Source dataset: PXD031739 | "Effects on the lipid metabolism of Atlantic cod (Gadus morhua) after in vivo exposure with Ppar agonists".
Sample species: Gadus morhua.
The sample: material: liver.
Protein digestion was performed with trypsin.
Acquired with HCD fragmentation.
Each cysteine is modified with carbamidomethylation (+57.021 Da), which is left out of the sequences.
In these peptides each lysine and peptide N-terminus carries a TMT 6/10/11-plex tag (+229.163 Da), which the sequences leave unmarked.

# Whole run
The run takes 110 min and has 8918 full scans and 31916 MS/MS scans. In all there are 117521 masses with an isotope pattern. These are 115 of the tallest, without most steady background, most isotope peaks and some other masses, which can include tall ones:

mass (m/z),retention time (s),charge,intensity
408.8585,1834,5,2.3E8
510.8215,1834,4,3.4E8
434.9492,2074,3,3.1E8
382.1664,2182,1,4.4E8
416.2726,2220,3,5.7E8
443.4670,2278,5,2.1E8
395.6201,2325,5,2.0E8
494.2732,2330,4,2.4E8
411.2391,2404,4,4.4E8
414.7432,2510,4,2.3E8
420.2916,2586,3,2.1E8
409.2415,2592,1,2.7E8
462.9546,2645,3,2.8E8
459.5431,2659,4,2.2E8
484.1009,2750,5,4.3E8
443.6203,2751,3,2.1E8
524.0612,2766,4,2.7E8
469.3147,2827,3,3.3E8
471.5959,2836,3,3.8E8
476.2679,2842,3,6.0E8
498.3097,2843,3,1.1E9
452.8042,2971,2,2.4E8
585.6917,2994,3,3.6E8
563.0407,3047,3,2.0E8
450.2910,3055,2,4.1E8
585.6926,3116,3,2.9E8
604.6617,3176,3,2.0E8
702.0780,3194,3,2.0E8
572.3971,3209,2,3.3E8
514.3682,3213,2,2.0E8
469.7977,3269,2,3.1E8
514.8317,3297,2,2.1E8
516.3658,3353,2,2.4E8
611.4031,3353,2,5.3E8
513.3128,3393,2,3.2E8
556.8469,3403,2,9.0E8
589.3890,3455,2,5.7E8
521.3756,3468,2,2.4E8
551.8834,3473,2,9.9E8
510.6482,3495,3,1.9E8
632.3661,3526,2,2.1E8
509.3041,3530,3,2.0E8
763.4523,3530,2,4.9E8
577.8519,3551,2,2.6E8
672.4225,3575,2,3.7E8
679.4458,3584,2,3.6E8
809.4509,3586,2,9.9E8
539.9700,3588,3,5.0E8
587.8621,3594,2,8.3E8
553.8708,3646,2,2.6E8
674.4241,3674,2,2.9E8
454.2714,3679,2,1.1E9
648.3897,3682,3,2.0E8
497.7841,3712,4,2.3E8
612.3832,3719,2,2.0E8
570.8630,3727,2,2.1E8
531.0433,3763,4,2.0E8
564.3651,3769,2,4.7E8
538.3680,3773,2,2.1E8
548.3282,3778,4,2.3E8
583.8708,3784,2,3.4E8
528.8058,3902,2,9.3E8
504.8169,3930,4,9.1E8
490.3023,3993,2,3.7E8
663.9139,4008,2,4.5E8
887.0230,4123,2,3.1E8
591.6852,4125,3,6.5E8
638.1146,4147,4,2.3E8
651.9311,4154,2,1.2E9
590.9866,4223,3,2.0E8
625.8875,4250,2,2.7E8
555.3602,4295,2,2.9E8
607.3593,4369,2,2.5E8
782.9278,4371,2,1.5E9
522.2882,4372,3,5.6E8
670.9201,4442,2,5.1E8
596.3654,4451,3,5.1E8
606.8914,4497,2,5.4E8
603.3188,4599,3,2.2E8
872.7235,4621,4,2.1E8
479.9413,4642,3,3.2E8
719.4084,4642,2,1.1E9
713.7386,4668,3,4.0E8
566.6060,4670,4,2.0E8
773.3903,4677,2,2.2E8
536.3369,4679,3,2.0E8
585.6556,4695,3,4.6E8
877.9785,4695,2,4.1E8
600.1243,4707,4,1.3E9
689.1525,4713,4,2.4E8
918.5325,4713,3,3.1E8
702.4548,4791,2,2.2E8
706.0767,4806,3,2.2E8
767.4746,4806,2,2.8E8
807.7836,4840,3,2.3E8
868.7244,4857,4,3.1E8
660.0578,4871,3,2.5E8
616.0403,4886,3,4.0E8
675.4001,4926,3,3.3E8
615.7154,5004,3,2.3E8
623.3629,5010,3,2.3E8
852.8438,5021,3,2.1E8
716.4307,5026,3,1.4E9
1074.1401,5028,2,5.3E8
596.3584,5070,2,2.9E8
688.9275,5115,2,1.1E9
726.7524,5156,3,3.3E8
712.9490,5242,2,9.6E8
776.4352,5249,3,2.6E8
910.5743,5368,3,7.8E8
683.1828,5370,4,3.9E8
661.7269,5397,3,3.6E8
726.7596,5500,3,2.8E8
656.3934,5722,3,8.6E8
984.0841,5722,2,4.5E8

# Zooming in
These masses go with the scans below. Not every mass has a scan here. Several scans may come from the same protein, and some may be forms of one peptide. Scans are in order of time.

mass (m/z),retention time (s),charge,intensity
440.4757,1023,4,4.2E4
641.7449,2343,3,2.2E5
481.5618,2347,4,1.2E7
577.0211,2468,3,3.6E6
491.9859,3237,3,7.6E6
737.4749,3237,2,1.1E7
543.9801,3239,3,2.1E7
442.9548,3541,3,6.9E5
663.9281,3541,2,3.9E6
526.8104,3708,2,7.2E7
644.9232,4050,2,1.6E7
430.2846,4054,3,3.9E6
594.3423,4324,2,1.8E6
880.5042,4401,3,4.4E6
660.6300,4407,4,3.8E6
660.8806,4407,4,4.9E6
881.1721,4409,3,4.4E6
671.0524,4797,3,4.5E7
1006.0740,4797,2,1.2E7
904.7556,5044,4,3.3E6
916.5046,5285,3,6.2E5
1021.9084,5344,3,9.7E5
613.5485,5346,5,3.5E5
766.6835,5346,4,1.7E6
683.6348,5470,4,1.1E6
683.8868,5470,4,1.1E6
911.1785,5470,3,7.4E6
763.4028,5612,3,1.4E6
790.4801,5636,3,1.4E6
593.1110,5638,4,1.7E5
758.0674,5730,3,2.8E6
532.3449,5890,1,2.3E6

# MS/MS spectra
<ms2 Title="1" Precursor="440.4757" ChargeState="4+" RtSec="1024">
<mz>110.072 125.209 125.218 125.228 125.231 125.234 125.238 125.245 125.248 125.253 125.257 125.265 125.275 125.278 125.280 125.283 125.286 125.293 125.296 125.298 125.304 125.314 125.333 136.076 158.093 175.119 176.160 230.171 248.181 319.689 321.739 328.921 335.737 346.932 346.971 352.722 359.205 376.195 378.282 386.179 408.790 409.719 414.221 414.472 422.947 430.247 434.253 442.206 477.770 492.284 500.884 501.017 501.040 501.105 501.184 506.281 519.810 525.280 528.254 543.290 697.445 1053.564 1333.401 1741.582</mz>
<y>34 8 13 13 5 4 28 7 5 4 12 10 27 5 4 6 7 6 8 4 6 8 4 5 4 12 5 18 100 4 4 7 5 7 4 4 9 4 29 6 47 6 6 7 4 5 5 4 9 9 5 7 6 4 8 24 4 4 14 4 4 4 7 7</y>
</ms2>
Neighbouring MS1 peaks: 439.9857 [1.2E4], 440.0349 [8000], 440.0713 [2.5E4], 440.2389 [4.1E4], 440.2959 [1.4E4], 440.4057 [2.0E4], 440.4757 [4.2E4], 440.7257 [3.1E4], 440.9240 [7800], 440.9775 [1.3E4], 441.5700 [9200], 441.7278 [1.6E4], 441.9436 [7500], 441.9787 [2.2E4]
Fragment matches: -
Candidates, best first: none found

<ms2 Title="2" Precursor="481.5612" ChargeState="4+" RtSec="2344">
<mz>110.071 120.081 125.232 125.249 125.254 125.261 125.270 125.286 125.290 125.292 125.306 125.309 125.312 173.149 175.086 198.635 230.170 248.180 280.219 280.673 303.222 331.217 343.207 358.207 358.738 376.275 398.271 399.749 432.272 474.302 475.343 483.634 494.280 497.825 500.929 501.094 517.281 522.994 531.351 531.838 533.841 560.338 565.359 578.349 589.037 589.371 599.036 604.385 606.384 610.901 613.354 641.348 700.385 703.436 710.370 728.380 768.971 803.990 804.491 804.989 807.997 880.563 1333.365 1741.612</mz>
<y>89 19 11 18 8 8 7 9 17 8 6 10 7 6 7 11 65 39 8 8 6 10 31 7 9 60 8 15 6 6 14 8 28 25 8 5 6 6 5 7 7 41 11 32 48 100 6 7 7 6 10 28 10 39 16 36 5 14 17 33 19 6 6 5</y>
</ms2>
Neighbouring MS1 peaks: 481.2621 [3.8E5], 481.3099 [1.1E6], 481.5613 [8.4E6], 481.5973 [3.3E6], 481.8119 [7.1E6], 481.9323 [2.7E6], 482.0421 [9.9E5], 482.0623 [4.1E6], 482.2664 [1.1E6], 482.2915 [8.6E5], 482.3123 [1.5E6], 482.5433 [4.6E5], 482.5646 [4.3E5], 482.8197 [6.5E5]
Fragment matches:
imm F: 120.081
tag ion: 230.170
b(2)²⁺: 358.738
y(1): 376.275
b(3)²⁺: 432.272
y(2): 475.343
b(6)³⁺: 483.634
y(6)²⁺: 604.385
y(3): 606.384
b(4)²⁺: 610.901
y(4): 703.436
Candidates, best first:
1. KEFKPMVK (confidence 99%)
Protein: Serpin domain-containing protein (A0A8C5BUR0)

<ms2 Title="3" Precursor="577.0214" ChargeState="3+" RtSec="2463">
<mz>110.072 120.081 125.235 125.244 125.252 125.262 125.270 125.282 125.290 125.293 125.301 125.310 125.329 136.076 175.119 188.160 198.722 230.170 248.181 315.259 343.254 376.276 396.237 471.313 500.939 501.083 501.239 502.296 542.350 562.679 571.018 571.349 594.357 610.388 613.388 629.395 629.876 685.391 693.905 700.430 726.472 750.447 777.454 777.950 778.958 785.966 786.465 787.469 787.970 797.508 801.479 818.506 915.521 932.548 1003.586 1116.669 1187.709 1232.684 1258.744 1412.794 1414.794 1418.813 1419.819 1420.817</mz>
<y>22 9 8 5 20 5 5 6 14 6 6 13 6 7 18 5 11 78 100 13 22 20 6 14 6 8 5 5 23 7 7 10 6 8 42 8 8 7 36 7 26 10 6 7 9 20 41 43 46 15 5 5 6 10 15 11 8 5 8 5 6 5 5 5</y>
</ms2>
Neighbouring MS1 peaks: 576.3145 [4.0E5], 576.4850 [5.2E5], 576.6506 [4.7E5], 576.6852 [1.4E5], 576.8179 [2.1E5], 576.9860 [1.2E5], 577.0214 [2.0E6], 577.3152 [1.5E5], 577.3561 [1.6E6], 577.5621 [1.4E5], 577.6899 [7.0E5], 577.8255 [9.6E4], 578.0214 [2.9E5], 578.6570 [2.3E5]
Fragment matches:
y(1): 175.119
tag ion: 230.170
a(1): 315.259
b(1): 343.254
b(2): 471.313
y(7)²⁺: 502.296
b(3): 542.350
precursor-H2O³⁺: 571.018
precursor-NH3³⁺: 571.349
y(9)²⁺: 594.357
b(4): 613.388
y(3)-NH3: 629.395
y(10)²⁺: 629.876
y(11)-NH3²⁺: 685.391
y(11)²⁺: 693.905
y(4)-NH3: 700.430
b(5): 726.472
b(6): 797.508
y(5)-NH3: 801.479
y(5): 818.506
y(6)-NH3: 915.521
y(6): 932.548
y(7): 1003.586
y(8): 1116.669
y(9): 1187.709
y(10): 1258.744
Candidates, best first:
1. IQAALANTANKR (confidence 99%)
Protein: Dynactin subunit 3 (A0A8C5BW32)

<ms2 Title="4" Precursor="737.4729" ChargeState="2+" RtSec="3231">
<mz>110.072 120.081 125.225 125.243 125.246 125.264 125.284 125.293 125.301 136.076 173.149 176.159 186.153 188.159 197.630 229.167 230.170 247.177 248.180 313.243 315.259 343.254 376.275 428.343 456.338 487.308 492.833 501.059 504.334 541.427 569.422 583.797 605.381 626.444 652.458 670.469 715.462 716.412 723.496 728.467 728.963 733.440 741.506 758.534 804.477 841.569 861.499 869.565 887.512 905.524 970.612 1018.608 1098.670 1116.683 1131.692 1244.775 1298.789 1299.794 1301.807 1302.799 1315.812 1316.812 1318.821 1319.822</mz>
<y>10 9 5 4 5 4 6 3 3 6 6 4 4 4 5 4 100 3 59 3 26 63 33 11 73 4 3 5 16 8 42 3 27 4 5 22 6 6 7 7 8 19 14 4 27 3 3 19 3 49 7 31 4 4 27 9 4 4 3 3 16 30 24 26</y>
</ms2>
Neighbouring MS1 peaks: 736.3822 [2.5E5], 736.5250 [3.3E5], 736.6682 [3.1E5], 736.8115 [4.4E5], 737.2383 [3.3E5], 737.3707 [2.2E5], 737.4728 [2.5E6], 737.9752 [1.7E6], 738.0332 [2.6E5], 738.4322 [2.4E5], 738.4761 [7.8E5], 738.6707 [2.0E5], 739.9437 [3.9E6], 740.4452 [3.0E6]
Fragment matches:
tag ion: 230.170
a(1): 315.259
b(1): 343.254
y(1): 376.275
a(2): 428.343
b(2): 456.338
y(2)-NH3: 487.308
y(2): 504.334
a(3): 541.427
b(3): 569.422
y(3): 605.381
b(4)-H2O: 652.458
b(4): 670.469
y(4)-NH3: 716.412
b(5)-H2O: 723.496
precursor-H2O²⁺: 728.467
precursor-NH3²⁺: 728.963
y(4): 733.440
b(5): 741.506
y(5): 804.477
a(6): 841.569
b(6): 869.565
y(6)-H2O: 887.512
y(6): 905.524
b(7): 970.612
y(7): 1018.608
b(8): 1098.670
y(8): 1131.692
Candidates, best first:
1. LLITAQTQK (confidence 99%)
Protein: Erlin-1 (A0A8C5BU00)

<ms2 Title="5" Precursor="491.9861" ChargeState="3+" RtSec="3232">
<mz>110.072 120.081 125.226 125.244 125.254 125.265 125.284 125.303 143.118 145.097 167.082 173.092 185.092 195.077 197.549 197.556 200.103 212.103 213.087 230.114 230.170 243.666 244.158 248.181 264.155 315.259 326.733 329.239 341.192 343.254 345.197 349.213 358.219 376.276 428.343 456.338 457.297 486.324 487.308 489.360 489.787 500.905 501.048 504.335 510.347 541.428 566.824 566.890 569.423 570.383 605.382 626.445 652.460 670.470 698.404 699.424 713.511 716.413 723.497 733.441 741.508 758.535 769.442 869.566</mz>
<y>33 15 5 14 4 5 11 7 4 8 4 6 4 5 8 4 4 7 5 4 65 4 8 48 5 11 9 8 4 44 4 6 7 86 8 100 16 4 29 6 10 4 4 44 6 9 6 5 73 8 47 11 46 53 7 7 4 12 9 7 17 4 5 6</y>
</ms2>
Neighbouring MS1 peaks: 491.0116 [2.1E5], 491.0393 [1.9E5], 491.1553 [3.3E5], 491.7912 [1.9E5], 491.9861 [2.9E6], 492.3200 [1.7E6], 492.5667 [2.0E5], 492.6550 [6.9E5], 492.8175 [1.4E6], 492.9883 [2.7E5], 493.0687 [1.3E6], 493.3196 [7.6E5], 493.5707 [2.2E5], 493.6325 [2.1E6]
Same neutral mass as scan 4, at another charge and at about the same time. The peaks in common include scan 4's b(3), b(4), b(5), b(6), y(1), y(2), y(3) and y(4).
Fragment matches:
internal TA-CO: 145.097
internal TA: 173.092
internal AQ: 200.103
internal QT-H2O: 212.103
internal QT: 230.114
tag ion: 230.170
y(2)-NH3²⁺: 244.158
a(1): 315.259
b(1): 343.254
y(4)-H2O²⁺: 358.219
y(1): 376.276
a(2): 428.343
b(2): 456.338
y(2)-H2O: 486.324
y(2)-NH3: 487.308
y(2): 504.335
a(3): 541.428
b(3): 569.423
y(3): 605.382
b(4)-H2O: 652.460
b(4): 670.470
a(5): 713.511
y(4)-NH3: 716.413
b(5)-H2O: 723.497
y(4): 733.441
b(5): 741.508
b(6): 869.566
Candidates, best first:
1. LLITAQTQK (confidence 99%)
Protein: Erlin-1 (A0A8C5BU00)

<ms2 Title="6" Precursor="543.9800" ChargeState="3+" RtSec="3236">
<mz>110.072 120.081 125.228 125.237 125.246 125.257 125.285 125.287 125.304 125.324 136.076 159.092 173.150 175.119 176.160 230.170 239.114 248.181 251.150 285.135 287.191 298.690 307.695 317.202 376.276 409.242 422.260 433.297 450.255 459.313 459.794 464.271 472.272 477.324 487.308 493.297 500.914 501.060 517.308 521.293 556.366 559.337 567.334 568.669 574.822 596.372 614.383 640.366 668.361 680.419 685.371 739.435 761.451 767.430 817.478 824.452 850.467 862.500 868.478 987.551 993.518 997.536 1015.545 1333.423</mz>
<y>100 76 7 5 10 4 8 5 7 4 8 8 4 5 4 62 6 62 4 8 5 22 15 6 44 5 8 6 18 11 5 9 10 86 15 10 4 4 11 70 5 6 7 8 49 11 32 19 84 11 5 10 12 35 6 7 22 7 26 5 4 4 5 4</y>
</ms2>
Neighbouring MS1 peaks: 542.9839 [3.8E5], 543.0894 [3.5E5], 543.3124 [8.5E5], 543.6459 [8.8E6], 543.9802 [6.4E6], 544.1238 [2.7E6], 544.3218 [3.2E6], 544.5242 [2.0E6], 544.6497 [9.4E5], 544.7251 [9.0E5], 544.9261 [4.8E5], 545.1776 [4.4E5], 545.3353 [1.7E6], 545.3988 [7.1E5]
Fragment matches:
imm H: 110.072
imm F: 120.081
imm Y: 136.076
tag ion: 230.170
internal HT: 239.114
internal FH: 285.135
b(1): 287.191
y(3)-H2O²⁺: 298.690
y(3)²⁺: 307.695
y(1): 376.276
a(2): 422.260
b(2): 450.255
y(2)-H2O: 459.313
y(2): 477.324
a(3): 493.297
b(3): 521.293
y(3)-H2O: 596.372
y(3): 614.383
a(4): 640.366
b(4): 668.361
a(5): 739.435
y(4): 761.451
b(5): 767.430
b(6)-H2O: 850.467
y(5): 862.500
b(6): 868.478
a(7): 987.551
b(7)-H2O: 997.536
b(7): 1015.545
Candidates, best first:
1. GYAFVTFHTK isolated at M+1 (confidence 99%)
Protein: Apobec1 complementation factor (a1cf, A0A8C5ASI7)

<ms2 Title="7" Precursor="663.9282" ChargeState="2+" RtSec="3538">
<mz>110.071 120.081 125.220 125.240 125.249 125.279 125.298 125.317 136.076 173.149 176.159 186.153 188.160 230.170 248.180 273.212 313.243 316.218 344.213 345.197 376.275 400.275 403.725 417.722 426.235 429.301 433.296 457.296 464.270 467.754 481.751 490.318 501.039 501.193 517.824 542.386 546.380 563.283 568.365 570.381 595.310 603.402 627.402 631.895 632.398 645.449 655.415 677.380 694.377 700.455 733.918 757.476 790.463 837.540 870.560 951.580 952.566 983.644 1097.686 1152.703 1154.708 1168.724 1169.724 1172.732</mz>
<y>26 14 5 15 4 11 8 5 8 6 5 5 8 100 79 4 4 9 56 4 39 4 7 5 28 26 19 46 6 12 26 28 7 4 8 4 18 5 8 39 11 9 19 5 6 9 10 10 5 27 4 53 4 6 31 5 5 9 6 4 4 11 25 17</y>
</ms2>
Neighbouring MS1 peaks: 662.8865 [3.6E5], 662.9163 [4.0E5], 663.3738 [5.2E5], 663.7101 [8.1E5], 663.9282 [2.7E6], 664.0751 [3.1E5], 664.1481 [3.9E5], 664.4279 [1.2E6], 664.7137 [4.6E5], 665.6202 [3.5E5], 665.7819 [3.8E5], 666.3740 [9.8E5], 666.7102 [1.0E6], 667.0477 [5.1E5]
Fragment matches:
tag ion: 230.170
a(1): 316.218
b(1): 344.213
y(1): 376.275
a(2): 429.301
b(2): 457.296
y(2): 490.318
a(3): 542.386
b(3): 570.381
y(3): 603.402
b(4): 627.402
precursor-NH3²⁺: 655.415
y(4): 700.455
y(5): 757.476
b(6): 837.540
y(6): 870.560
b(7): 951.580
y(7): 983.644
Candidates, best first:
1. NILGPLNK (confidence 99%)
Protein: Isovaleryl-CoA dehydrogenase, mitochondrial (IVD, A0A8C5BSN5)

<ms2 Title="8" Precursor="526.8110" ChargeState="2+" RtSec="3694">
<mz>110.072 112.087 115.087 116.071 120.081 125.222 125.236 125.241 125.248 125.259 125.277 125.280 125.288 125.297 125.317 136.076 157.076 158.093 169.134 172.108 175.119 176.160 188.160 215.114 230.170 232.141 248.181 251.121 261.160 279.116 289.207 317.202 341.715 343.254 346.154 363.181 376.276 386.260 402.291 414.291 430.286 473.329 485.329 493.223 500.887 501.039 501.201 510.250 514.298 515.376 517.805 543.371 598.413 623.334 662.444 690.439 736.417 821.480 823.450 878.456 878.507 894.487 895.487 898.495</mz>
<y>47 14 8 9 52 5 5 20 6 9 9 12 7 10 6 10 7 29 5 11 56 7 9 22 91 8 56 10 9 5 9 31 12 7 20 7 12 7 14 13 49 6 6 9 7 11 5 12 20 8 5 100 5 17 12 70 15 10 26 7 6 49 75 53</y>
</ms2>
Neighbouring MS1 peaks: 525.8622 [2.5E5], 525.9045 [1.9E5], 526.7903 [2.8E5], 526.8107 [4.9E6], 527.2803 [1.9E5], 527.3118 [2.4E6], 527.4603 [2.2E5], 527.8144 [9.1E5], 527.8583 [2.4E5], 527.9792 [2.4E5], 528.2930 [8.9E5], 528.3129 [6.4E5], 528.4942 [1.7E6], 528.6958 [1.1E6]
Fragment matches:
imm R-NH3: 112.087
imm F: 120.081
y(1)-NH3: 158.093
y(1): 175.119
y(2)-NH3: 215.114
tag ion: 230.170
y(2): 232.141
internal FM-CO: 251.121
internal LF: 261.160
internal FM: 279.116
a(1): 289.207
b(1): 317.202
y(3)-NH3: 346.154
y(3): 363.181
a(2): 402.291
b(2): 430.286
y(4)-NH3: 493.223
y(4): 510.250
a(3): 515.376
precursor-H2O²⁺: 517.805
b(3): 543.371
y(5): 623.334
a(4): 662.444
b(4): 690.439
y(6): 736.417
b(5): 821.480
b(6): 878.507
Candidates, best first:
1. SILFMGR (confidence 99%)
Protein: Serpin domain-containing protein (A0A8C5BUR0)

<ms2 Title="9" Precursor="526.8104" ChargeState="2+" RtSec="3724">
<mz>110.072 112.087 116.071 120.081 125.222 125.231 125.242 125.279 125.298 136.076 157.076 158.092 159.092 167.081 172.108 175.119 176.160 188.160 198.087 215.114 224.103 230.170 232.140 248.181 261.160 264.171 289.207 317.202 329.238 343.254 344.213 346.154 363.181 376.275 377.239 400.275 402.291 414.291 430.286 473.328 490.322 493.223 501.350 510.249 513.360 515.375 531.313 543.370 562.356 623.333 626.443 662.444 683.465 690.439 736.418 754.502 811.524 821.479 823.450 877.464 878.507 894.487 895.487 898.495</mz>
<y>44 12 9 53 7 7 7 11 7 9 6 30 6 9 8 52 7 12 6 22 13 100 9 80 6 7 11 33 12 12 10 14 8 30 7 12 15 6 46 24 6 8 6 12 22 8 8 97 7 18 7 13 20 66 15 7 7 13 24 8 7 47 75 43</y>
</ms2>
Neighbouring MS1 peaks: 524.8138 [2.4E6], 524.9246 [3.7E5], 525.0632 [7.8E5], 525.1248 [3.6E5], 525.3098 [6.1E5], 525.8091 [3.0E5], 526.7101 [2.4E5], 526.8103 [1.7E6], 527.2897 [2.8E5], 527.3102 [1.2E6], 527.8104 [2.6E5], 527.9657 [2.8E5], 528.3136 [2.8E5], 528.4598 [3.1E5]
The same precursor as scan 8. The peaks in common include scan 8's b(5), b(6), y(1), y(2), y(3), y(4), y(5) and y(6).
Fragment matches:
imm R-NH3: 112.087
imm F: 120.081
y(1)-NH3: 158.092
y(1): 175.119
y(2)-NH3: 215.114
tag ion: 230.170
y(2): 232.140
internal LF: 261.160
a(1): 289.207
b(1): 317.202
y(3)-NH3: 346.154
y(3): 363.181
a(2): 402.291
b(2): 430.286
y(4)-NH3: 493.223
y(4): 510.249
a(3): 515.375
b(3): 543.370
y(5): 623.333
a(4): 662.444
b(4): 690.439
y(6): 736.418
b(5): 821.479
b(6): 878.507
Candidates, best first:
1. SILFMGR (confidence 99%)
Protein: Serpin domain-containing protein (A0A8C5BUR0)

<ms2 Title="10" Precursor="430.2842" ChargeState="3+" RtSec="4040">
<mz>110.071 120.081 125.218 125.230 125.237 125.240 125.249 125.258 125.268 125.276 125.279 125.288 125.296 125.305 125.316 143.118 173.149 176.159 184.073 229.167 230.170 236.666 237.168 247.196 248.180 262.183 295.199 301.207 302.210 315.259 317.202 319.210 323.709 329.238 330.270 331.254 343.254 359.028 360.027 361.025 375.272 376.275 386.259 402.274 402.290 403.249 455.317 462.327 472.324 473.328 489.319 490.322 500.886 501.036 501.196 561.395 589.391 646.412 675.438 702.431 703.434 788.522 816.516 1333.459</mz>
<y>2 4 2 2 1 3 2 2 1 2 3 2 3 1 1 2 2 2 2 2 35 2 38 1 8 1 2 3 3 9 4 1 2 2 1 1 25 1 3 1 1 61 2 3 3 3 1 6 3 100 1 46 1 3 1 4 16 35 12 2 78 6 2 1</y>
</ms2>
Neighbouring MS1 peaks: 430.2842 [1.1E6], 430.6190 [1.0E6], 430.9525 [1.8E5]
Fragment matches:
imm F: 120.081
tag ion: 230.170
y(2)²⁺: 237.168
a(1): 315.259
b(1): 343.254
y(1): 376.275
y(2)-H2O: 455.317
a(2): 462.327
y(2): 473.328
b(2): 490.322
a(3): 561.395
b(3): 589.391
b(4): 646.412
a(5): 675.438
b(5): 703.434
a(6): 788.522
b(6): 816.516
Candidates, best first:
1. LFVGGIPK (confidence 99%)
Protein: Apobec1 complementation factor (a1cf, A0A8C5ASI7)

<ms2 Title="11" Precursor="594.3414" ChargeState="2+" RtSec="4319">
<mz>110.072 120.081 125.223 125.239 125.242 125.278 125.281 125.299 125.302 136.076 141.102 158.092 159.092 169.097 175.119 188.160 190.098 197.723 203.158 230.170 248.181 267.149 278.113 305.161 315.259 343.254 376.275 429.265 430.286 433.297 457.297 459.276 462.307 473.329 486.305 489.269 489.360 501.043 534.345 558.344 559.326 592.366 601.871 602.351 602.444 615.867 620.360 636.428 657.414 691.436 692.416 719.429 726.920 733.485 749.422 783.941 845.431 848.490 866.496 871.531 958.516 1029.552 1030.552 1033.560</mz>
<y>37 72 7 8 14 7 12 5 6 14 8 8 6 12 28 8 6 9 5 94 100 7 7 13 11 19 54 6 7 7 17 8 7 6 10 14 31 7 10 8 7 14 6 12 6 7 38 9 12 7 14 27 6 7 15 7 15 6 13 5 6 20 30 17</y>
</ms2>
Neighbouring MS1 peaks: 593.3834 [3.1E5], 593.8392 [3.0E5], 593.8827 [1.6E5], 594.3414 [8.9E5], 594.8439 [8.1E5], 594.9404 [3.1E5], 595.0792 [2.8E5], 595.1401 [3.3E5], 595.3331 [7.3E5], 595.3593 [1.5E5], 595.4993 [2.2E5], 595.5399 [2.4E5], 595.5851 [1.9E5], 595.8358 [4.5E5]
Fragment matches:
imm F: 120.081
imm Y: 136.076
y(1)-NH3: 158.092
y(1): 175.119
tag ion: 230.170
y(2)-NH3: 305.161
a(1): 315.259
b(1): 343.254
b(2): 457.297
a(3): 592.366
b(3)-H2O: 602.351
b(3): 620.360
a(4): 691.436
b(4): 719.429
y(6): 845.431
b(5)-H2O: 848.490
b(5): 866.496
Candidates, best first:
1. INYVFFR (confidence 98%)
Protein: Serpin domain-containing protein (A0A8C5BUR0)

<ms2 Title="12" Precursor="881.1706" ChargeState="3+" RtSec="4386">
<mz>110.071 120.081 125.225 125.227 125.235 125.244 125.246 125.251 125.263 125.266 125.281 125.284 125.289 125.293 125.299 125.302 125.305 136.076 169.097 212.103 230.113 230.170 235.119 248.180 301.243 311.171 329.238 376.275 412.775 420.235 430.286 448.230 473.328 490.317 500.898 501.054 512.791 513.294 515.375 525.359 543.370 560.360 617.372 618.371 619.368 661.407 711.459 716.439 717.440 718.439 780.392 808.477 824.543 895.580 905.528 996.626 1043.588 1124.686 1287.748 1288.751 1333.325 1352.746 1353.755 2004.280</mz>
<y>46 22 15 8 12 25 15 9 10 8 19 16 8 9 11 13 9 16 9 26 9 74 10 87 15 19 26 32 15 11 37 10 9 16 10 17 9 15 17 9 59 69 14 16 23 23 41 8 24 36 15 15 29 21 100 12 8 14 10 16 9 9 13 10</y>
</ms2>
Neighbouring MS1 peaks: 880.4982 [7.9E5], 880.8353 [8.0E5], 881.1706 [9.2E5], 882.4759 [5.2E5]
Fragment matches:
imm H: 110.071
imm F: 120.081
imm Y: 136.076
internal PA: 169.097
internal PN: 212.103
internal TQ: 230.113
tag ion: 230.170
internal HP: 235.119
a(1): 301.243
internal PNV: 311.171
b(1): 329.238
y(1): 376.275
b(2): 430.286
internal PNVH: 448.230
y(7)-H2O²⁺: 512.791
y(7)-H2O²⁺+i: 513.294
a(3): 515.375
b(3)-H2O: 525.359
b(3): 543.370
y(3): 560.360
y(4): 661.407
b(5): 711.459
y(5): 808.477
b(6): 824.543
b(7): 895.580
y(6): 905.528
b(8): 996.626
b(9): 1124.686
b(10): 1287.748
b(10)+i: 1288.751
y(10): 1352.746
y(10)+i: 1353.755
Candidates, best first:
1. VTIPALATQYPNVHPFTPSK isolated at M+2 (confidence 95%)
Protein: Apobec1 complementation factor (a1cf, A0A8C5ASI7)

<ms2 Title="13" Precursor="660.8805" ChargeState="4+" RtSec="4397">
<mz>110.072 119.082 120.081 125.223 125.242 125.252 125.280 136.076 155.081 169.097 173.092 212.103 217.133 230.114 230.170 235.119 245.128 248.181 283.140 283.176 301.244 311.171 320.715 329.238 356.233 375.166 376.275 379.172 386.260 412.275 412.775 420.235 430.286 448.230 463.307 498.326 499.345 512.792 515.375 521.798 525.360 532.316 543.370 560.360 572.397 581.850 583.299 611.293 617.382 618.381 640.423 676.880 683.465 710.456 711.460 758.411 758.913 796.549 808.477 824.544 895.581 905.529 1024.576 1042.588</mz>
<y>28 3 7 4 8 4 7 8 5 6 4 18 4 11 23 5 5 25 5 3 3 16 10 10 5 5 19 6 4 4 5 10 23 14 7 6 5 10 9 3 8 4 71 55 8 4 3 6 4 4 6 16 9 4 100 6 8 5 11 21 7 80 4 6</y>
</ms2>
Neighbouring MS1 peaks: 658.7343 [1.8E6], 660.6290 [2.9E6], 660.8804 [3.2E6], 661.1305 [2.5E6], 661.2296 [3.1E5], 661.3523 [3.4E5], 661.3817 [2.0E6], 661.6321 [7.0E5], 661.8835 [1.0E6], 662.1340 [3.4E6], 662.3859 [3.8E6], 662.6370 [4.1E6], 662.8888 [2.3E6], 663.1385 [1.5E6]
Fragment matches:
imm H: 110.072
imm F: 120.081
imm Y: 136.076
internal AT-H2O: 155.081
internal PA: 169.097
internal AT: 173.092
internal PN: 212.103
internal PF-CO: 217.133
internal TQ: 230.114
tag ion: 230.170
internal HP: 235.119
internal PF: 245.128
a(1): 301.244
internal PNV: 311.171
b(1): 329.238
internal YPN: 375.166
y(1): 376.275
b(2)-H2O: 412.275
b(2): 430.286
internal PNVH: 448.230
y(2): 463.307
y(7)-H2O²⁺: 512.792
a(3): 515.375
y(7)²⁺: 521.798
b(3)-H2O: 525.360
b(3): 543.370
y(3): 560.360
b(4): 640.423
y(10)²⁺: 676.880
a(5): 683.465
b(5): 711.460
y(11)²⁺: 758.411
y(11)²⁺+i: 758.913
a(6): 796.549
y(5): 808.477
b(6): 824.544
b(7): 895.581
y(6): 905.529
y(7)-H2O: 1024.576
y(7): 1042.588
Candidates, best first:
1. VTIPALATQYPNVHPFTPSK isolated at M+1 (confidence 99%)
Protein: Apobec1 complementation factor (a1cf, A0A8C5ASI7)

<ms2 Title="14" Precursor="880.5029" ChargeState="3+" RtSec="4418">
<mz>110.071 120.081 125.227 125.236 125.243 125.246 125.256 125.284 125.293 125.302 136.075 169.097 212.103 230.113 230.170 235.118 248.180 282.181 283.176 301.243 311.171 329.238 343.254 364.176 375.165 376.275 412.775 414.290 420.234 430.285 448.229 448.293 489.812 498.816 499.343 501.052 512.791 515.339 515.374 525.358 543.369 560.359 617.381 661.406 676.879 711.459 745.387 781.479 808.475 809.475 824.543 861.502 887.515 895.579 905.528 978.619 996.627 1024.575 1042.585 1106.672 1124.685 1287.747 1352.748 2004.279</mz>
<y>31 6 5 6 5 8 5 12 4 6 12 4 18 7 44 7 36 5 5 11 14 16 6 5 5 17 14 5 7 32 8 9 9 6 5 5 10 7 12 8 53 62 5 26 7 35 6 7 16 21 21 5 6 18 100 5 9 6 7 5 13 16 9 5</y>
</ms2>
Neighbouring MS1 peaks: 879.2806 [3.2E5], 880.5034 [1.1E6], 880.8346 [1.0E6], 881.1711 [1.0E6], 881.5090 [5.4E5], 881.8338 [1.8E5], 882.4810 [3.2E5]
Fragment matches:
imm H: 110.071
imm F: 120.081
imm Y: 136.075
internal PA: 169.097
internal PN: 212.103
internal TQ: 230.113
tag ion: 230.170
internal HP: 235.118
internal IPA: 282.181
a(1): 301.243
internal PNV: 311.171
b(1): 329.238
internal YPN: 375.165
y(1): 376.275
b(2): 430.285
internal PNVH: 448.229
y(7)-H2O²⁺: 512.791
a(3): 515.374
b(3)-H2O: 525.358
b(3): 543.369
y(3): 560.359
y(4): 661.406
y(10)²⁺: 676.879
b(5): 711.459
y(5): 808.475
b(6): 824.543
y(6)-H2O: 887.515
b(7): 895.579
y(6): 905.528
b(8)-H2O: 978.619
b(8): 996.627
y(7)-H2O: 1024.575
y(7): 1042.585
b(9)-H2O: 1106.672
b(9): 1124.685
b(10): 1287.747
y(10): 1352.748
Candidates, best first:
1. VTIPALATQYPNVHPFTPSK (confidence 99%)
Protein: Apobec1 complementation factor (a1cf, A0A8C5ASI7)

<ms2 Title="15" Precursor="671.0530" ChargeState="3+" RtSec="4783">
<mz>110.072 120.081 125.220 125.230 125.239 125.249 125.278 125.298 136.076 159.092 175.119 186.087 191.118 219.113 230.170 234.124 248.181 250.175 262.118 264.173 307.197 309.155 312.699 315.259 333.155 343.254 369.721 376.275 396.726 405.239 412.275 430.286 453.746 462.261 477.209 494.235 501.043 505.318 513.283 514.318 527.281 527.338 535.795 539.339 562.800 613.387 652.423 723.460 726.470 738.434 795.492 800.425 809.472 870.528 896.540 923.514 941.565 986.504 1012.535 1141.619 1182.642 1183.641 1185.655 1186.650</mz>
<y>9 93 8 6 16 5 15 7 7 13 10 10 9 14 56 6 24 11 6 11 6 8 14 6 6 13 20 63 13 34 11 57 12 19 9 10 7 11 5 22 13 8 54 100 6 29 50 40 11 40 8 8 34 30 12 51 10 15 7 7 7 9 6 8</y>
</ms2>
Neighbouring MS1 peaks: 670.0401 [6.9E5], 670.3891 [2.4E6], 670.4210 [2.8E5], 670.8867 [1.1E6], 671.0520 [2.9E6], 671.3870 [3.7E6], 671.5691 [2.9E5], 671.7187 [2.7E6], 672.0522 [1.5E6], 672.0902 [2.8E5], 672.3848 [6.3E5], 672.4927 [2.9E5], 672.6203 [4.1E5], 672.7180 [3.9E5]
Fragment matches:
imm F: 120.081
imm Y: 136.076
internal NA: 186.087
internal FA-CO: 191.118
internal FA: 219.113
tag ion: 230.170
internal NF-CO: 234.124
internal NF: 262.118
internal PPN: 309.155
a(1): 315.259
internal ANF: 333.155
b(1): 343.254
y(1): 376.275
b(2)-H2O: 412.275
b(2): 430.286
internal PPNAN: 494.235
b(3): 527.338
y(2): 539.339
y(3): 652.423
y(4): 723.460
b(5): 738.434
b(6): 809.472
y(5): 870.528
b(7): 923.514
y(6): 941.565
b(9): 1141.619
y(8)-NH3: 1185.655
y(8)-NH3+i: 1186.650
Candidates, best first:
1. LSPPNANFAFALYK (confidence 99%)
Protein: Serpin domain-containing protein (A0A8C5BUR0)

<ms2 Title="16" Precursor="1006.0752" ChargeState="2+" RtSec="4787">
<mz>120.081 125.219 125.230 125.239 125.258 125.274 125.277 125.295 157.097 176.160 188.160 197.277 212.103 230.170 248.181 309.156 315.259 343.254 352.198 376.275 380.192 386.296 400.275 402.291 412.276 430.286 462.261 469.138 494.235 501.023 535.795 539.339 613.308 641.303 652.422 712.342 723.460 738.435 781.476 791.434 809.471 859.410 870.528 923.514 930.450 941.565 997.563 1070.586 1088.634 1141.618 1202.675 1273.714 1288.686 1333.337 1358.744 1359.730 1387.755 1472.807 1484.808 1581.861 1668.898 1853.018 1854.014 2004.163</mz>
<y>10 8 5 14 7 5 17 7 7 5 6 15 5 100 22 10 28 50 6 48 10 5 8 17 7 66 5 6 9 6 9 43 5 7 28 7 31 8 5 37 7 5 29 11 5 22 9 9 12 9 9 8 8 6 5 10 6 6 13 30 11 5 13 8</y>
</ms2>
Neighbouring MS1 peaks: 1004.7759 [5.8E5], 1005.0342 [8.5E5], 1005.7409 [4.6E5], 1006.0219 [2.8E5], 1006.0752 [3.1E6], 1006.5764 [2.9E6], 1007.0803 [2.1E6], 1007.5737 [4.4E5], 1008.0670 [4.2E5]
Same neutral mass as scan 15, at another charge and at about the same time. Recurring here: scan 15's b(7), b(9), y(1), y(2), y(3), y(4), y(5) and y(6).
Fragment matches:
imm F: 120.081
internal PN: 212.103
tag ion: 230.170
internal PPN: 309.156
a(1): 315.259
b(1): 343.254
y(1): 376.275
internal PPNA: 380.192
a(2): 402.291
b(2)-H2O: 412.276
b(2): 430.286
internal PPNAN: 494.235
y(2): 539.339
internal PPNANF: 641.303
y(3): 652.422
y(4): 723.460
b(5): 738.435
a(6): 781.476
y(12)²⁺: 791.434
b(6): 809.471
y(5): 870.528
b(7): 923.514
y(6): 941.565
precursor-NH3²⁺: 997.563
b(8): 1070.586
y(7): 1088.634
b(9): 1141.618
y(8): 1202.675
y(9): 1273.714
b(10): 1288.686
b(11): 1359.730
y(10): 1387.755
b(12): 1472.807
y(11): 1484.808
y(12): 1581.861
y(13): 1668.898
Candidates, best first:
1. LSPPNANFAFALYK (confidence 99%)
Protein: Serpin domain-containing protein (A0A8C5BUR0)

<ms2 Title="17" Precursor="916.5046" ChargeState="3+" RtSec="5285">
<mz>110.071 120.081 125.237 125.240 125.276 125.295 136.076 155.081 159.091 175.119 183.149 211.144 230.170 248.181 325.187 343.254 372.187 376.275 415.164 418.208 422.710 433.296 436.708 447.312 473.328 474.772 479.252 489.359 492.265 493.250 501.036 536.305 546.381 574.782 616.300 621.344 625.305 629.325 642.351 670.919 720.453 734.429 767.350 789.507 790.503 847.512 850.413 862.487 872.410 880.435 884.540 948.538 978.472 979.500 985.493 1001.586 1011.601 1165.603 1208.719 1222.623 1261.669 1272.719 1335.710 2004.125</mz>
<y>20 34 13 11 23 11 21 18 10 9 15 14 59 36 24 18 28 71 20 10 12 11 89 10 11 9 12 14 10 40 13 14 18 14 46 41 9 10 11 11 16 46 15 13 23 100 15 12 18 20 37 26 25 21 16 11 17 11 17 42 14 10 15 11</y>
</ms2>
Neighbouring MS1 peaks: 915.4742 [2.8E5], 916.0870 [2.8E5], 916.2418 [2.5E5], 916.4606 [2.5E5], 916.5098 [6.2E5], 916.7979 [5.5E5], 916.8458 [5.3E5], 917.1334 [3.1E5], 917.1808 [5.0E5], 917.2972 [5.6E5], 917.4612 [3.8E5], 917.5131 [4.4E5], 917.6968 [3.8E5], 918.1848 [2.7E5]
Fragment matches:
imm Y: 136.076
tag ion: 230.170
internal PLN: 325.187
b(1): 343.254
y(1): 376.275
internal PGME: 415.164
y(7)²⁺: 474.772
y(2): 489.359
y(3): 546.381
b(3): 621.344
b(4): 734.429
b(5): 847.512
y(7)-CH4SO: 884.540
y(7): 948.538
b(7): 1001.586
y(10)-CH4SO: 1208.719
b(9): 1261.669
y(10): 1272.719
Candidates, best first:
1. LYDLLPGMELTPLNPSAM[Oxidation]GLK (confidence 90%)
Protein: Apobec1 complementation factor (a1cf, A0A8C5ASI7)

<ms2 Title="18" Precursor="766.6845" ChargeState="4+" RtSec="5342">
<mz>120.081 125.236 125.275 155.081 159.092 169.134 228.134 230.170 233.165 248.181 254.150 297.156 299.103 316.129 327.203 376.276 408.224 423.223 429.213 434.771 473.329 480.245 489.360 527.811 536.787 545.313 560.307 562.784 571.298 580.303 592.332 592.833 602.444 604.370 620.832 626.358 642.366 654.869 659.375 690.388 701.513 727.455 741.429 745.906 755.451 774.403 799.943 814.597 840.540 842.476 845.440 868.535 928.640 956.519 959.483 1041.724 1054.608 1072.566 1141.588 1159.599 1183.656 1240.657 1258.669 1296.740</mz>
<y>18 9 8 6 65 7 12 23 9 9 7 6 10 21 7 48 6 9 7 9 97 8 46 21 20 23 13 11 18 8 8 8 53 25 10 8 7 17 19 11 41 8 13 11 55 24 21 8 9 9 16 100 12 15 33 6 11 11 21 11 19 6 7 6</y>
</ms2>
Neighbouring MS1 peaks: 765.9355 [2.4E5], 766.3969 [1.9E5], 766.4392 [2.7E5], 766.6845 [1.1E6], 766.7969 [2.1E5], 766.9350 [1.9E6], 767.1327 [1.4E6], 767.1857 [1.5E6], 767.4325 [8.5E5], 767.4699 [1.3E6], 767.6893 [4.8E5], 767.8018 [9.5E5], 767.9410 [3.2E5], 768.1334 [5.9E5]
Fragment matches:
imm F: 120.081
internal GP: 155.081
imm W: 159.092
tag ion: 230.170
internal GPV: 254.150
internal WE: 316.129
y(1): 376.276
internal LWE: 429.213
y(2): 473.329
b(3): 545.313
y(3): 604.370
y(9)²⁺: 626.358
b(4): 642.366
y(10)²⁺: 654.869
y(11)²⁺: 690.388
a(5): 727.455
y(4): 741.429
y(12)-NH3²⁺: 745.906
b(5): 755.451
a(6): 840.540
y(5): 842.476
b(6): 868.535
y(6): 956.519
b(7): 1054.608
b(8): 1183.656
b(9): 1296.740
Candidates, best first:
1. VSEPLLWELFLQAGPVVNTHMPK (confidence 99%)
Protein: Splicing factor 3B subunit 4 (sf3b4, A0A8C4YY64)

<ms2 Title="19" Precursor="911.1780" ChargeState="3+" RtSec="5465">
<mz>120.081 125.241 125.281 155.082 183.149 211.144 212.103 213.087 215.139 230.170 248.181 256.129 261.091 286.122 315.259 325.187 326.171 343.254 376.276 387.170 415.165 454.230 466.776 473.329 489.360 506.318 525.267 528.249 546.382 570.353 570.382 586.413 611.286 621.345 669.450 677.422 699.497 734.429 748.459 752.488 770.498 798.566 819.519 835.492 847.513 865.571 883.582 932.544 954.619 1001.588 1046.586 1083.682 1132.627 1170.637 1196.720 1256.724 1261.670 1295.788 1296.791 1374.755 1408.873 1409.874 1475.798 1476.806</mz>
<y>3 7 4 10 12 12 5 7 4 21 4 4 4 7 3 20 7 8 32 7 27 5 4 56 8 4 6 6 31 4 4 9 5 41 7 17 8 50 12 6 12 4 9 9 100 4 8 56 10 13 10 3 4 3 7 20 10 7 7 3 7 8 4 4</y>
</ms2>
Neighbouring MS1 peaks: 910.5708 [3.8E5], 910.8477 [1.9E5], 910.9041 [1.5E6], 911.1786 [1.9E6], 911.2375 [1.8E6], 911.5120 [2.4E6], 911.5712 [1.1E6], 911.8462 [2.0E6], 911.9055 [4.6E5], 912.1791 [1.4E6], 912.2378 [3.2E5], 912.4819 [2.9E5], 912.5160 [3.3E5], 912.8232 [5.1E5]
Relative to scan 17, this peptide measures about 15.98 Da lighter. The peaks in common include scan 17's b(3), b(4), b(5), b(7), b(9), y(1), y(2) and y(3). Shifted by that mass, divided by the ion's charge: that scan's y(7) to 932.544, y(7)²⁺ to 466.776, y(10) to 1256.724.
Fragment matches:
internal PG: 155.082
internal LP-CO: 183.149
internal LP: 211.144
internal NP: 212.103
internal LT: 215.139
tag ion: 230.170
internal PSA: 256.129
internal ME: 261.091
internal PGM: 286.122
a(1): 315.259
internal PLN: 325.187
b(1): 343.254
y(1): 376.276
internal PSAM: 387.170
internal PGME: 415.165
y(7)²⁺: 466.776
y(2): 489.360
b(2): 506.318
internal PGMEL: 528.249
y(3): 546.382
b(3): 621.345
y(4): 677.422
b(4): 734.429
y(5): 748.459
a(5): 819.519
y(6): 835.492
b(5): 847.513
y(7): 932.544
b(7): 1001.588
y(8): 1046.586
b(8): 1132.627
y(10): 1256.724
b(9): 1261.670
b(10): 1374.755
b(11): 1475.798
b(11)+i: 1476.806
Candidates, best first:
1. LYDLLPGMELTPLNPSAMGLK (confidence 99%)
Protein: Apobec1 complementation factor (a1cf, A0A8C5ASI7)
Probable co-eluting peptide: LLGGVTIAQGGVLPNIQAVLLPK (3+, m/z 910.57): y(2) 473.329, b(4) 570.382, y(3) 586.413, b(5) 669.450, y(4) 699.497, b(6) 770.498, y(5) 798.566, b(7) 883.582, b(8) 954.619, b(11) 1196.720, b(12) 1295.788, b(13) 1408.873

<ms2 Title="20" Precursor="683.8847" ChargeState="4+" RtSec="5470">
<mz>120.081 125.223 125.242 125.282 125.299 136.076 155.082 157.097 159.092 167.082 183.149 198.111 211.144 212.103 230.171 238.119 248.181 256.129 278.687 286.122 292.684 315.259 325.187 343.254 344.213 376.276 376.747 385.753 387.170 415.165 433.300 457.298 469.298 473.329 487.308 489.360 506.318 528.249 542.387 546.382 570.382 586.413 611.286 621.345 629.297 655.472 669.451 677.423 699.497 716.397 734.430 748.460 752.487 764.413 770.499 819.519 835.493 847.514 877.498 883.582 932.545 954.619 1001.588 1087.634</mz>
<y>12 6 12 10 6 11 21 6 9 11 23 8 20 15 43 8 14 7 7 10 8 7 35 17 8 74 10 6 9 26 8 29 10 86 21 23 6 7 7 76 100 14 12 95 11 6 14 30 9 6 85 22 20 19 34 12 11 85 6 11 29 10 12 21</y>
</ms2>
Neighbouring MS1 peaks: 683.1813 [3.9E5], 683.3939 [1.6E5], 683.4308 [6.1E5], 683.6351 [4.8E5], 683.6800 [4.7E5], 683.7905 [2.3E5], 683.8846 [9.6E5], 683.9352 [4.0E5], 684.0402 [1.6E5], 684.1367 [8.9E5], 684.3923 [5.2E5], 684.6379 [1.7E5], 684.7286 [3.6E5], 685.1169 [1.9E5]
Fragment matches:
imm Y: 136.076
internal PG: 155.082
internal LP-CO: 183.149
internal LP: 211.144
internal NP: 212.103
tag ion: 230.171
internal PSA-H2O: 238.119
internal PSA: 256.129
internal PGM: 286.122
a(1): 315.259
internal PLN: 325.187
b(1): 343.254
y(1): 376.276
internal PSAM: 387.170
internal PGME: 415.165
y(2): 489.360
b(2): 506.318
internal PGMEL: 528.249
y(3): 546.382
b(3): 621.345
internal PGMELT: 629.297
y(4): 677.423
b(4): 734.430
y(5): 748.460
a(5): 819.519
y(6): 835.493
b(5): 847.514
y(7): 932.545
b(7): 1001.588
Candidates, best first:
1. LYDLLPGMELTPLNPSAMGLK isolated at M+1 (confidence 95%)
Protein: Apobec1 complementation factor (a1cf, A0A8C5ASI7)

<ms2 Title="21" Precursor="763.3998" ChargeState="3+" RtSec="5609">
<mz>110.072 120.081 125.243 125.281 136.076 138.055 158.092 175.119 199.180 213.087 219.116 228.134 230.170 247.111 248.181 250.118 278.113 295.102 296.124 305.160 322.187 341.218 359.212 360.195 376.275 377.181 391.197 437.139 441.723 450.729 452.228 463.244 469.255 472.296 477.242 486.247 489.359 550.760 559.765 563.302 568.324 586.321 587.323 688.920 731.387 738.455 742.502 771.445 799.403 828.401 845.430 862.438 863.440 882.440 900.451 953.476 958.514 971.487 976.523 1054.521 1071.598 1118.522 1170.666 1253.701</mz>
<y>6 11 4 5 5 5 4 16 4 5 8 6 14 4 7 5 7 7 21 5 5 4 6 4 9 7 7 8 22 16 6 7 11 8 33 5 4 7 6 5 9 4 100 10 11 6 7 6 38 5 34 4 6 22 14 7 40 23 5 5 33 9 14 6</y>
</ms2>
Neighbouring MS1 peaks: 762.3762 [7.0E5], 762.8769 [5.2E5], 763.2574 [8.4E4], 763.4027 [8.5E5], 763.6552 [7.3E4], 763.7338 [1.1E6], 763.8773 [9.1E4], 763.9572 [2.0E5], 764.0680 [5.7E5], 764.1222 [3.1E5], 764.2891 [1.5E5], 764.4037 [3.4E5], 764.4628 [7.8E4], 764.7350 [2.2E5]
Fragment matches:
imm F: 120.081
imm Y: 136.076
y(1)-NH3: 158.092
y(1): 175.119
internal DP: 213.087
internal M[Oxidation]V-CO: 219.116
internal IN: 228.134
tag ion: 230.170
internal M[Oxidation]V: 247.111
internal NY-CO: 250.118
internal NY: 278.113
y(2)-NH3: 305.160
y(2): 322.187
internal LIN: 341.218
b(1): 359.212
internal M[Oxidation]VL: 360.195
internal NYV: 377.181
internal INY: 391.197
y(3)-NH3: 452.228
y(3): 469.255
b(2): 472.296
y(4): 568.324
b(3): 587.323
y(5): 731.387
b(5): 799.403
y(6)-NH3: 828.401
y(6): 845.430
b(6)-H2O: 882.440
b(6): 900.451
b(7)-H2O: 953.476
y(7): 958.514
b(7): 971.487
b(8)-CH4SO: 1054.521
y(8): 1071.598
b(8): 1118.522
y(9): 1170.666
y(10)-CH4SO: 1253.701
Candidates, best first:
1. ELDPDTAM[Oxidation]VLINYVFFR (confidence 99%)
Protein: Serpin domain-containing protein (A0A8C5BUR0)

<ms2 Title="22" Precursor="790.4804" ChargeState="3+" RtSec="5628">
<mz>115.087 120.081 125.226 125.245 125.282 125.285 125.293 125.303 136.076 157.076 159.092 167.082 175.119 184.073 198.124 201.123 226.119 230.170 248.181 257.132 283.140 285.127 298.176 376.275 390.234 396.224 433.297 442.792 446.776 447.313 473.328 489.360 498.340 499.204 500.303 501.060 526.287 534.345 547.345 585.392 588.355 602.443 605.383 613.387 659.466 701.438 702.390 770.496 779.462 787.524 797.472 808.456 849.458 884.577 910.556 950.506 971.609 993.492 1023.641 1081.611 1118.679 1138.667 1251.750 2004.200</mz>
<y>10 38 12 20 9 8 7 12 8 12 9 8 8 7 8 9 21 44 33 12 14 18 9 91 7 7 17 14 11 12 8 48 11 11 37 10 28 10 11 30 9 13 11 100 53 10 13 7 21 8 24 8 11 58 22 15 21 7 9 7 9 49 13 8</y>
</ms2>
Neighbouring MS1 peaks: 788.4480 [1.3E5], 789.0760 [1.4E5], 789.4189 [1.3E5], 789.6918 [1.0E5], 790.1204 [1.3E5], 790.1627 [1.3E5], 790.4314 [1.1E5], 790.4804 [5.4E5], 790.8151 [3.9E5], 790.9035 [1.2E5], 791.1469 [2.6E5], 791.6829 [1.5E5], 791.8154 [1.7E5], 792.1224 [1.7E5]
Fragment matches:
imm F: 120.081
internal PQ-CO: 198.124
internal SL: 201.123
internal PQ: 226.119
tag ion: 230.170
internal PQG: 283.140
internal IPS: 298.176
y(1): 376.275
internal PQGL: 396.224
y(6)²⁺: 442.792
y(2): 489.360
b(3): 500.303
internal PSLLD: 526.287
a(4): 585.392
y(3): 602.443
b(4): 613.387
y(4): 659.466
y(5)-NH3: 770.496
b(6)-H2O: 779.462
y(5): 787.524
b(6): 797.472
y(6): 884.577
b(7): 910.556
y(7): 971.609
b(8): 1023.641
y(8): 1118.679
b(9): 1138.667
b(10): 1251.750
Candidates, best first:
1. VGNIPSLLDLFSPQGLIK (confidence 99%)
Protein: Galactosidase, beta 1-like (glb1l, A0A8C5AZK9)

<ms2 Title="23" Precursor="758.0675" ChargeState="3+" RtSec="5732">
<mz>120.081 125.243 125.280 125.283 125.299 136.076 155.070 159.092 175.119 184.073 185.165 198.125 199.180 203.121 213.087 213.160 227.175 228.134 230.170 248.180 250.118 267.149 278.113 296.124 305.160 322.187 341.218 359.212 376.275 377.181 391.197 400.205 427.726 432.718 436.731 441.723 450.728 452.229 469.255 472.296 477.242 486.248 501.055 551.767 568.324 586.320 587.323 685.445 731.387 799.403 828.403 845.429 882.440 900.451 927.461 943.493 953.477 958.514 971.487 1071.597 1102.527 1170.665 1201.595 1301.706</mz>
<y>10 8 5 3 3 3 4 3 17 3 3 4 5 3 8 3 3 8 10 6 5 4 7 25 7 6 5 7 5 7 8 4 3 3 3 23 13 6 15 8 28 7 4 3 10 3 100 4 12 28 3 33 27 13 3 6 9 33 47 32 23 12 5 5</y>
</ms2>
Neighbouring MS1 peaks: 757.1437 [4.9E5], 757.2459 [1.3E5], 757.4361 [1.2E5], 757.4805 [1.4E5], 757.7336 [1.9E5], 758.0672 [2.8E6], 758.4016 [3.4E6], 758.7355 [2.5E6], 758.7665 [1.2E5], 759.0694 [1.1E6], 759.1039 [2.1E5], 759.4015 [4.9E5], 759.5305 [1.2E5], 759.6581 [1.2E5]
Against scan 21, this peptide measures about 16.00 Da lighter. Recurring here: scan 21's y(2), y(3), y(4), y(5), y(6), y(7), y(8) and y(9). Shifted by that mass: scan 21's b(8) to 1102.527.
Fragment matches:
imm F: 120.081
imm Y: 136.076
y(1): 175.119
internal VL-CO: 185.165
internal LI-CO: 199.180
internal DP: 213.087
internal VL: 213.160
internal LI: 227.175
internal IN: 228.134
tag ion: 230.170
internal NY-CO: 250.118
internal NY: 278.113
y(2)-NH3: 305.160
y(2): 322.187
internal LIN: 341.218
b(1): 359.212
internal NYV: 377.181
internal INY: 391.197
y(3)-NH3: 452.229
y(3): 469.255
b(2): 472.296
y(4): 568.324
b(3): 587.323
y(5): 731.387
b(5): 799.403
y(6)-NH3: 828.403
y(6): 845.429
b(6)-H2O: 882.440
b(6): 900.451
a(7): 943.493
b(7)-H2O: 953.477
y(7): 958.514
b(7): 971.487
y(8): 1071.597
b(8): 1102.527
y(9): 1170.665
b(9): 1201.595
y(10): 1301.706
Candidates, best first:
1. ELDPDTAMVLINYVFFR (confidence 99%)
Protein: Serpin domain-containing protein (A0A8C5BUR0)

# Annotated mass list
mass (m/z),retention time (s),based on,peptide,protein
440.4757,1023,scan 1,unknown,-
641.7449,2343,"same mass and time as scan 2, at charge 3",KEFKPMVK,Serpin domain-containing protein (A0A8C5BUR0)
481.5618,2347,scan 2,KEFKPMVK,Serpin domain-containing protein (A0A8C5BUR0)
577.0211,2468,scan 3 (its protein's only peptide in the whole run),IQAALANTANKR,Dynactin subunit 3 (A0A8C5BW32) (rests on one peptide)
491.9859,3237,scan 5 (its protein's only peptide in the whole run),LLITAQTQK,Erlin-1 (A0A8C5BU00) (rests on one peptide)
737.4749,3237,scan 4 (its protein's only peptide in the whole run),LLITAQTQK,Erlin-1 (A0A8C5BU00) (rests on one peptide)
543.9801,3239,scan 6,GYAFVTFHTK isolated at M+1,a1cf
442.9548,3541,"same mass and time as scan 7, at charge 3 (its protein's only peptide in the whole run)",NILGPLNK,IVD (rests on one peptide)
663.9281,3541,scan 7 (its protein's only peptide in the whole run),NILGPLNK,IVD (rests on one peptide)
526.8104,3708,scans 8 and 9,SILFMGR,Serpin domain-containing protein (A0A8C5BUR0)
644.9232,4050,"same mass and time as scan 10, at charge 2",LFVGGIPK,a1cf
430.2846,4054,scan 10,LFVGGIPK,a1cf
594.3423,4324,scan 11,INYVFFR,Serpin domain-containing protein (A0A8C5BUR0)
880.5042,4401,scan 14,VTIPALATQYPNVHPFTPSK,a1cf
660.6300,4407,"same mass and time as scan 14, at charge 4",VTIPALATQYPNVHPFTPSK,a1cf
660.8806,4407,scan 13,VTIPALATQYPNVHPFTPSK isolated at M+1,a1cf
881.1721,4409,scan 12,VTIPALATQYPNVHPFTPSK isolated at M+2,a1cf
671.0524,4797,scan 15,LSPPNANFAFALYK,Serpin domain-containing protein (A0A8C5BUR0)
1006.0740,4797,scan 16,LSPPNANFAFALYK,Serpin domain-containing protein (A0A8C5BUR0)
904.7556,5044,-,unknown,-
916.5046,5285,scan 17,LYDLLPGMELTPLNPSAM[Oxidation]GLK,a1cf
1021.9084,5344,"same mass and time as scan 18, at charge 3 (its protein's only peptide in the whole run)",VSEPLLWELFLQAGPVVNTHMPK,sf3b4 (rests on one peptide)
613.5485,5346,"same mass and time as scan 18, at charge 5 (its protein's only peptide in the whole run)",VSEPLLWELFLQAGPVVNTHMPK,sf3b4 (rests on one peptide)
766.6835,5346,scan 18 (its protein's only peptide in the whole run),VSEPLLWELFLQAGPVVNTHMPK,sf3b4 (rests on one peptide)
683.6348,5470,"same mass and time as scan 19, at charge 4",LYDLLPGMELTPLNPSAMGLK,a1cf
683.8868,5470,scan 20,LYDLLPGMELTPLNPSAMGLK isolated at M+1,a1cf
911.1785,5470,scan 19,LYDLLPGMELTPLNPSAMGLK,a1cf
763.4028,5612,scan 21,ELDPDTAM[Oxidation]VLINYVFFR,Serpin domain-containing protein (A0A8C5BUR0)
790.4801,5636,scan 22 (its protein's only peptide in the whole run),VGNIPSLLDLFSPQGLIK,glb1l (rests on one peptide)
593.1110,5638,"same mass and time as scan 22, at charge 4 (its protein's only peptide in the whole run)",VGNIPSLLDLFSPQGLIK,glb1l (rests on one peptide)
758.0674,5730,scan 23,ELDPDTAMVLINYVFFR,Serpin domain-containing protein (A0A8C5BUR0)
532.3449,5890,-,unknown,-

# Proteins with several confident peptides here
- Scans 2, 8, 9, 11, 15, 16, 21 and 23: 5 peptides of Serpin domain-containing protein (A0A8C5BUR0). These scans cover residues 60-73, 157-164, 210-226 and 416-422 of its 429 residues.
- Scans 6, 10, 12, 13, 14, 17, 19 and 20: 4 peptides of Apobec1 complementation factor (a1cf, A0A8C5ASI7). These scans cover residues 118-127, 159-166, 444-464 and 507-526 of its 617 residues.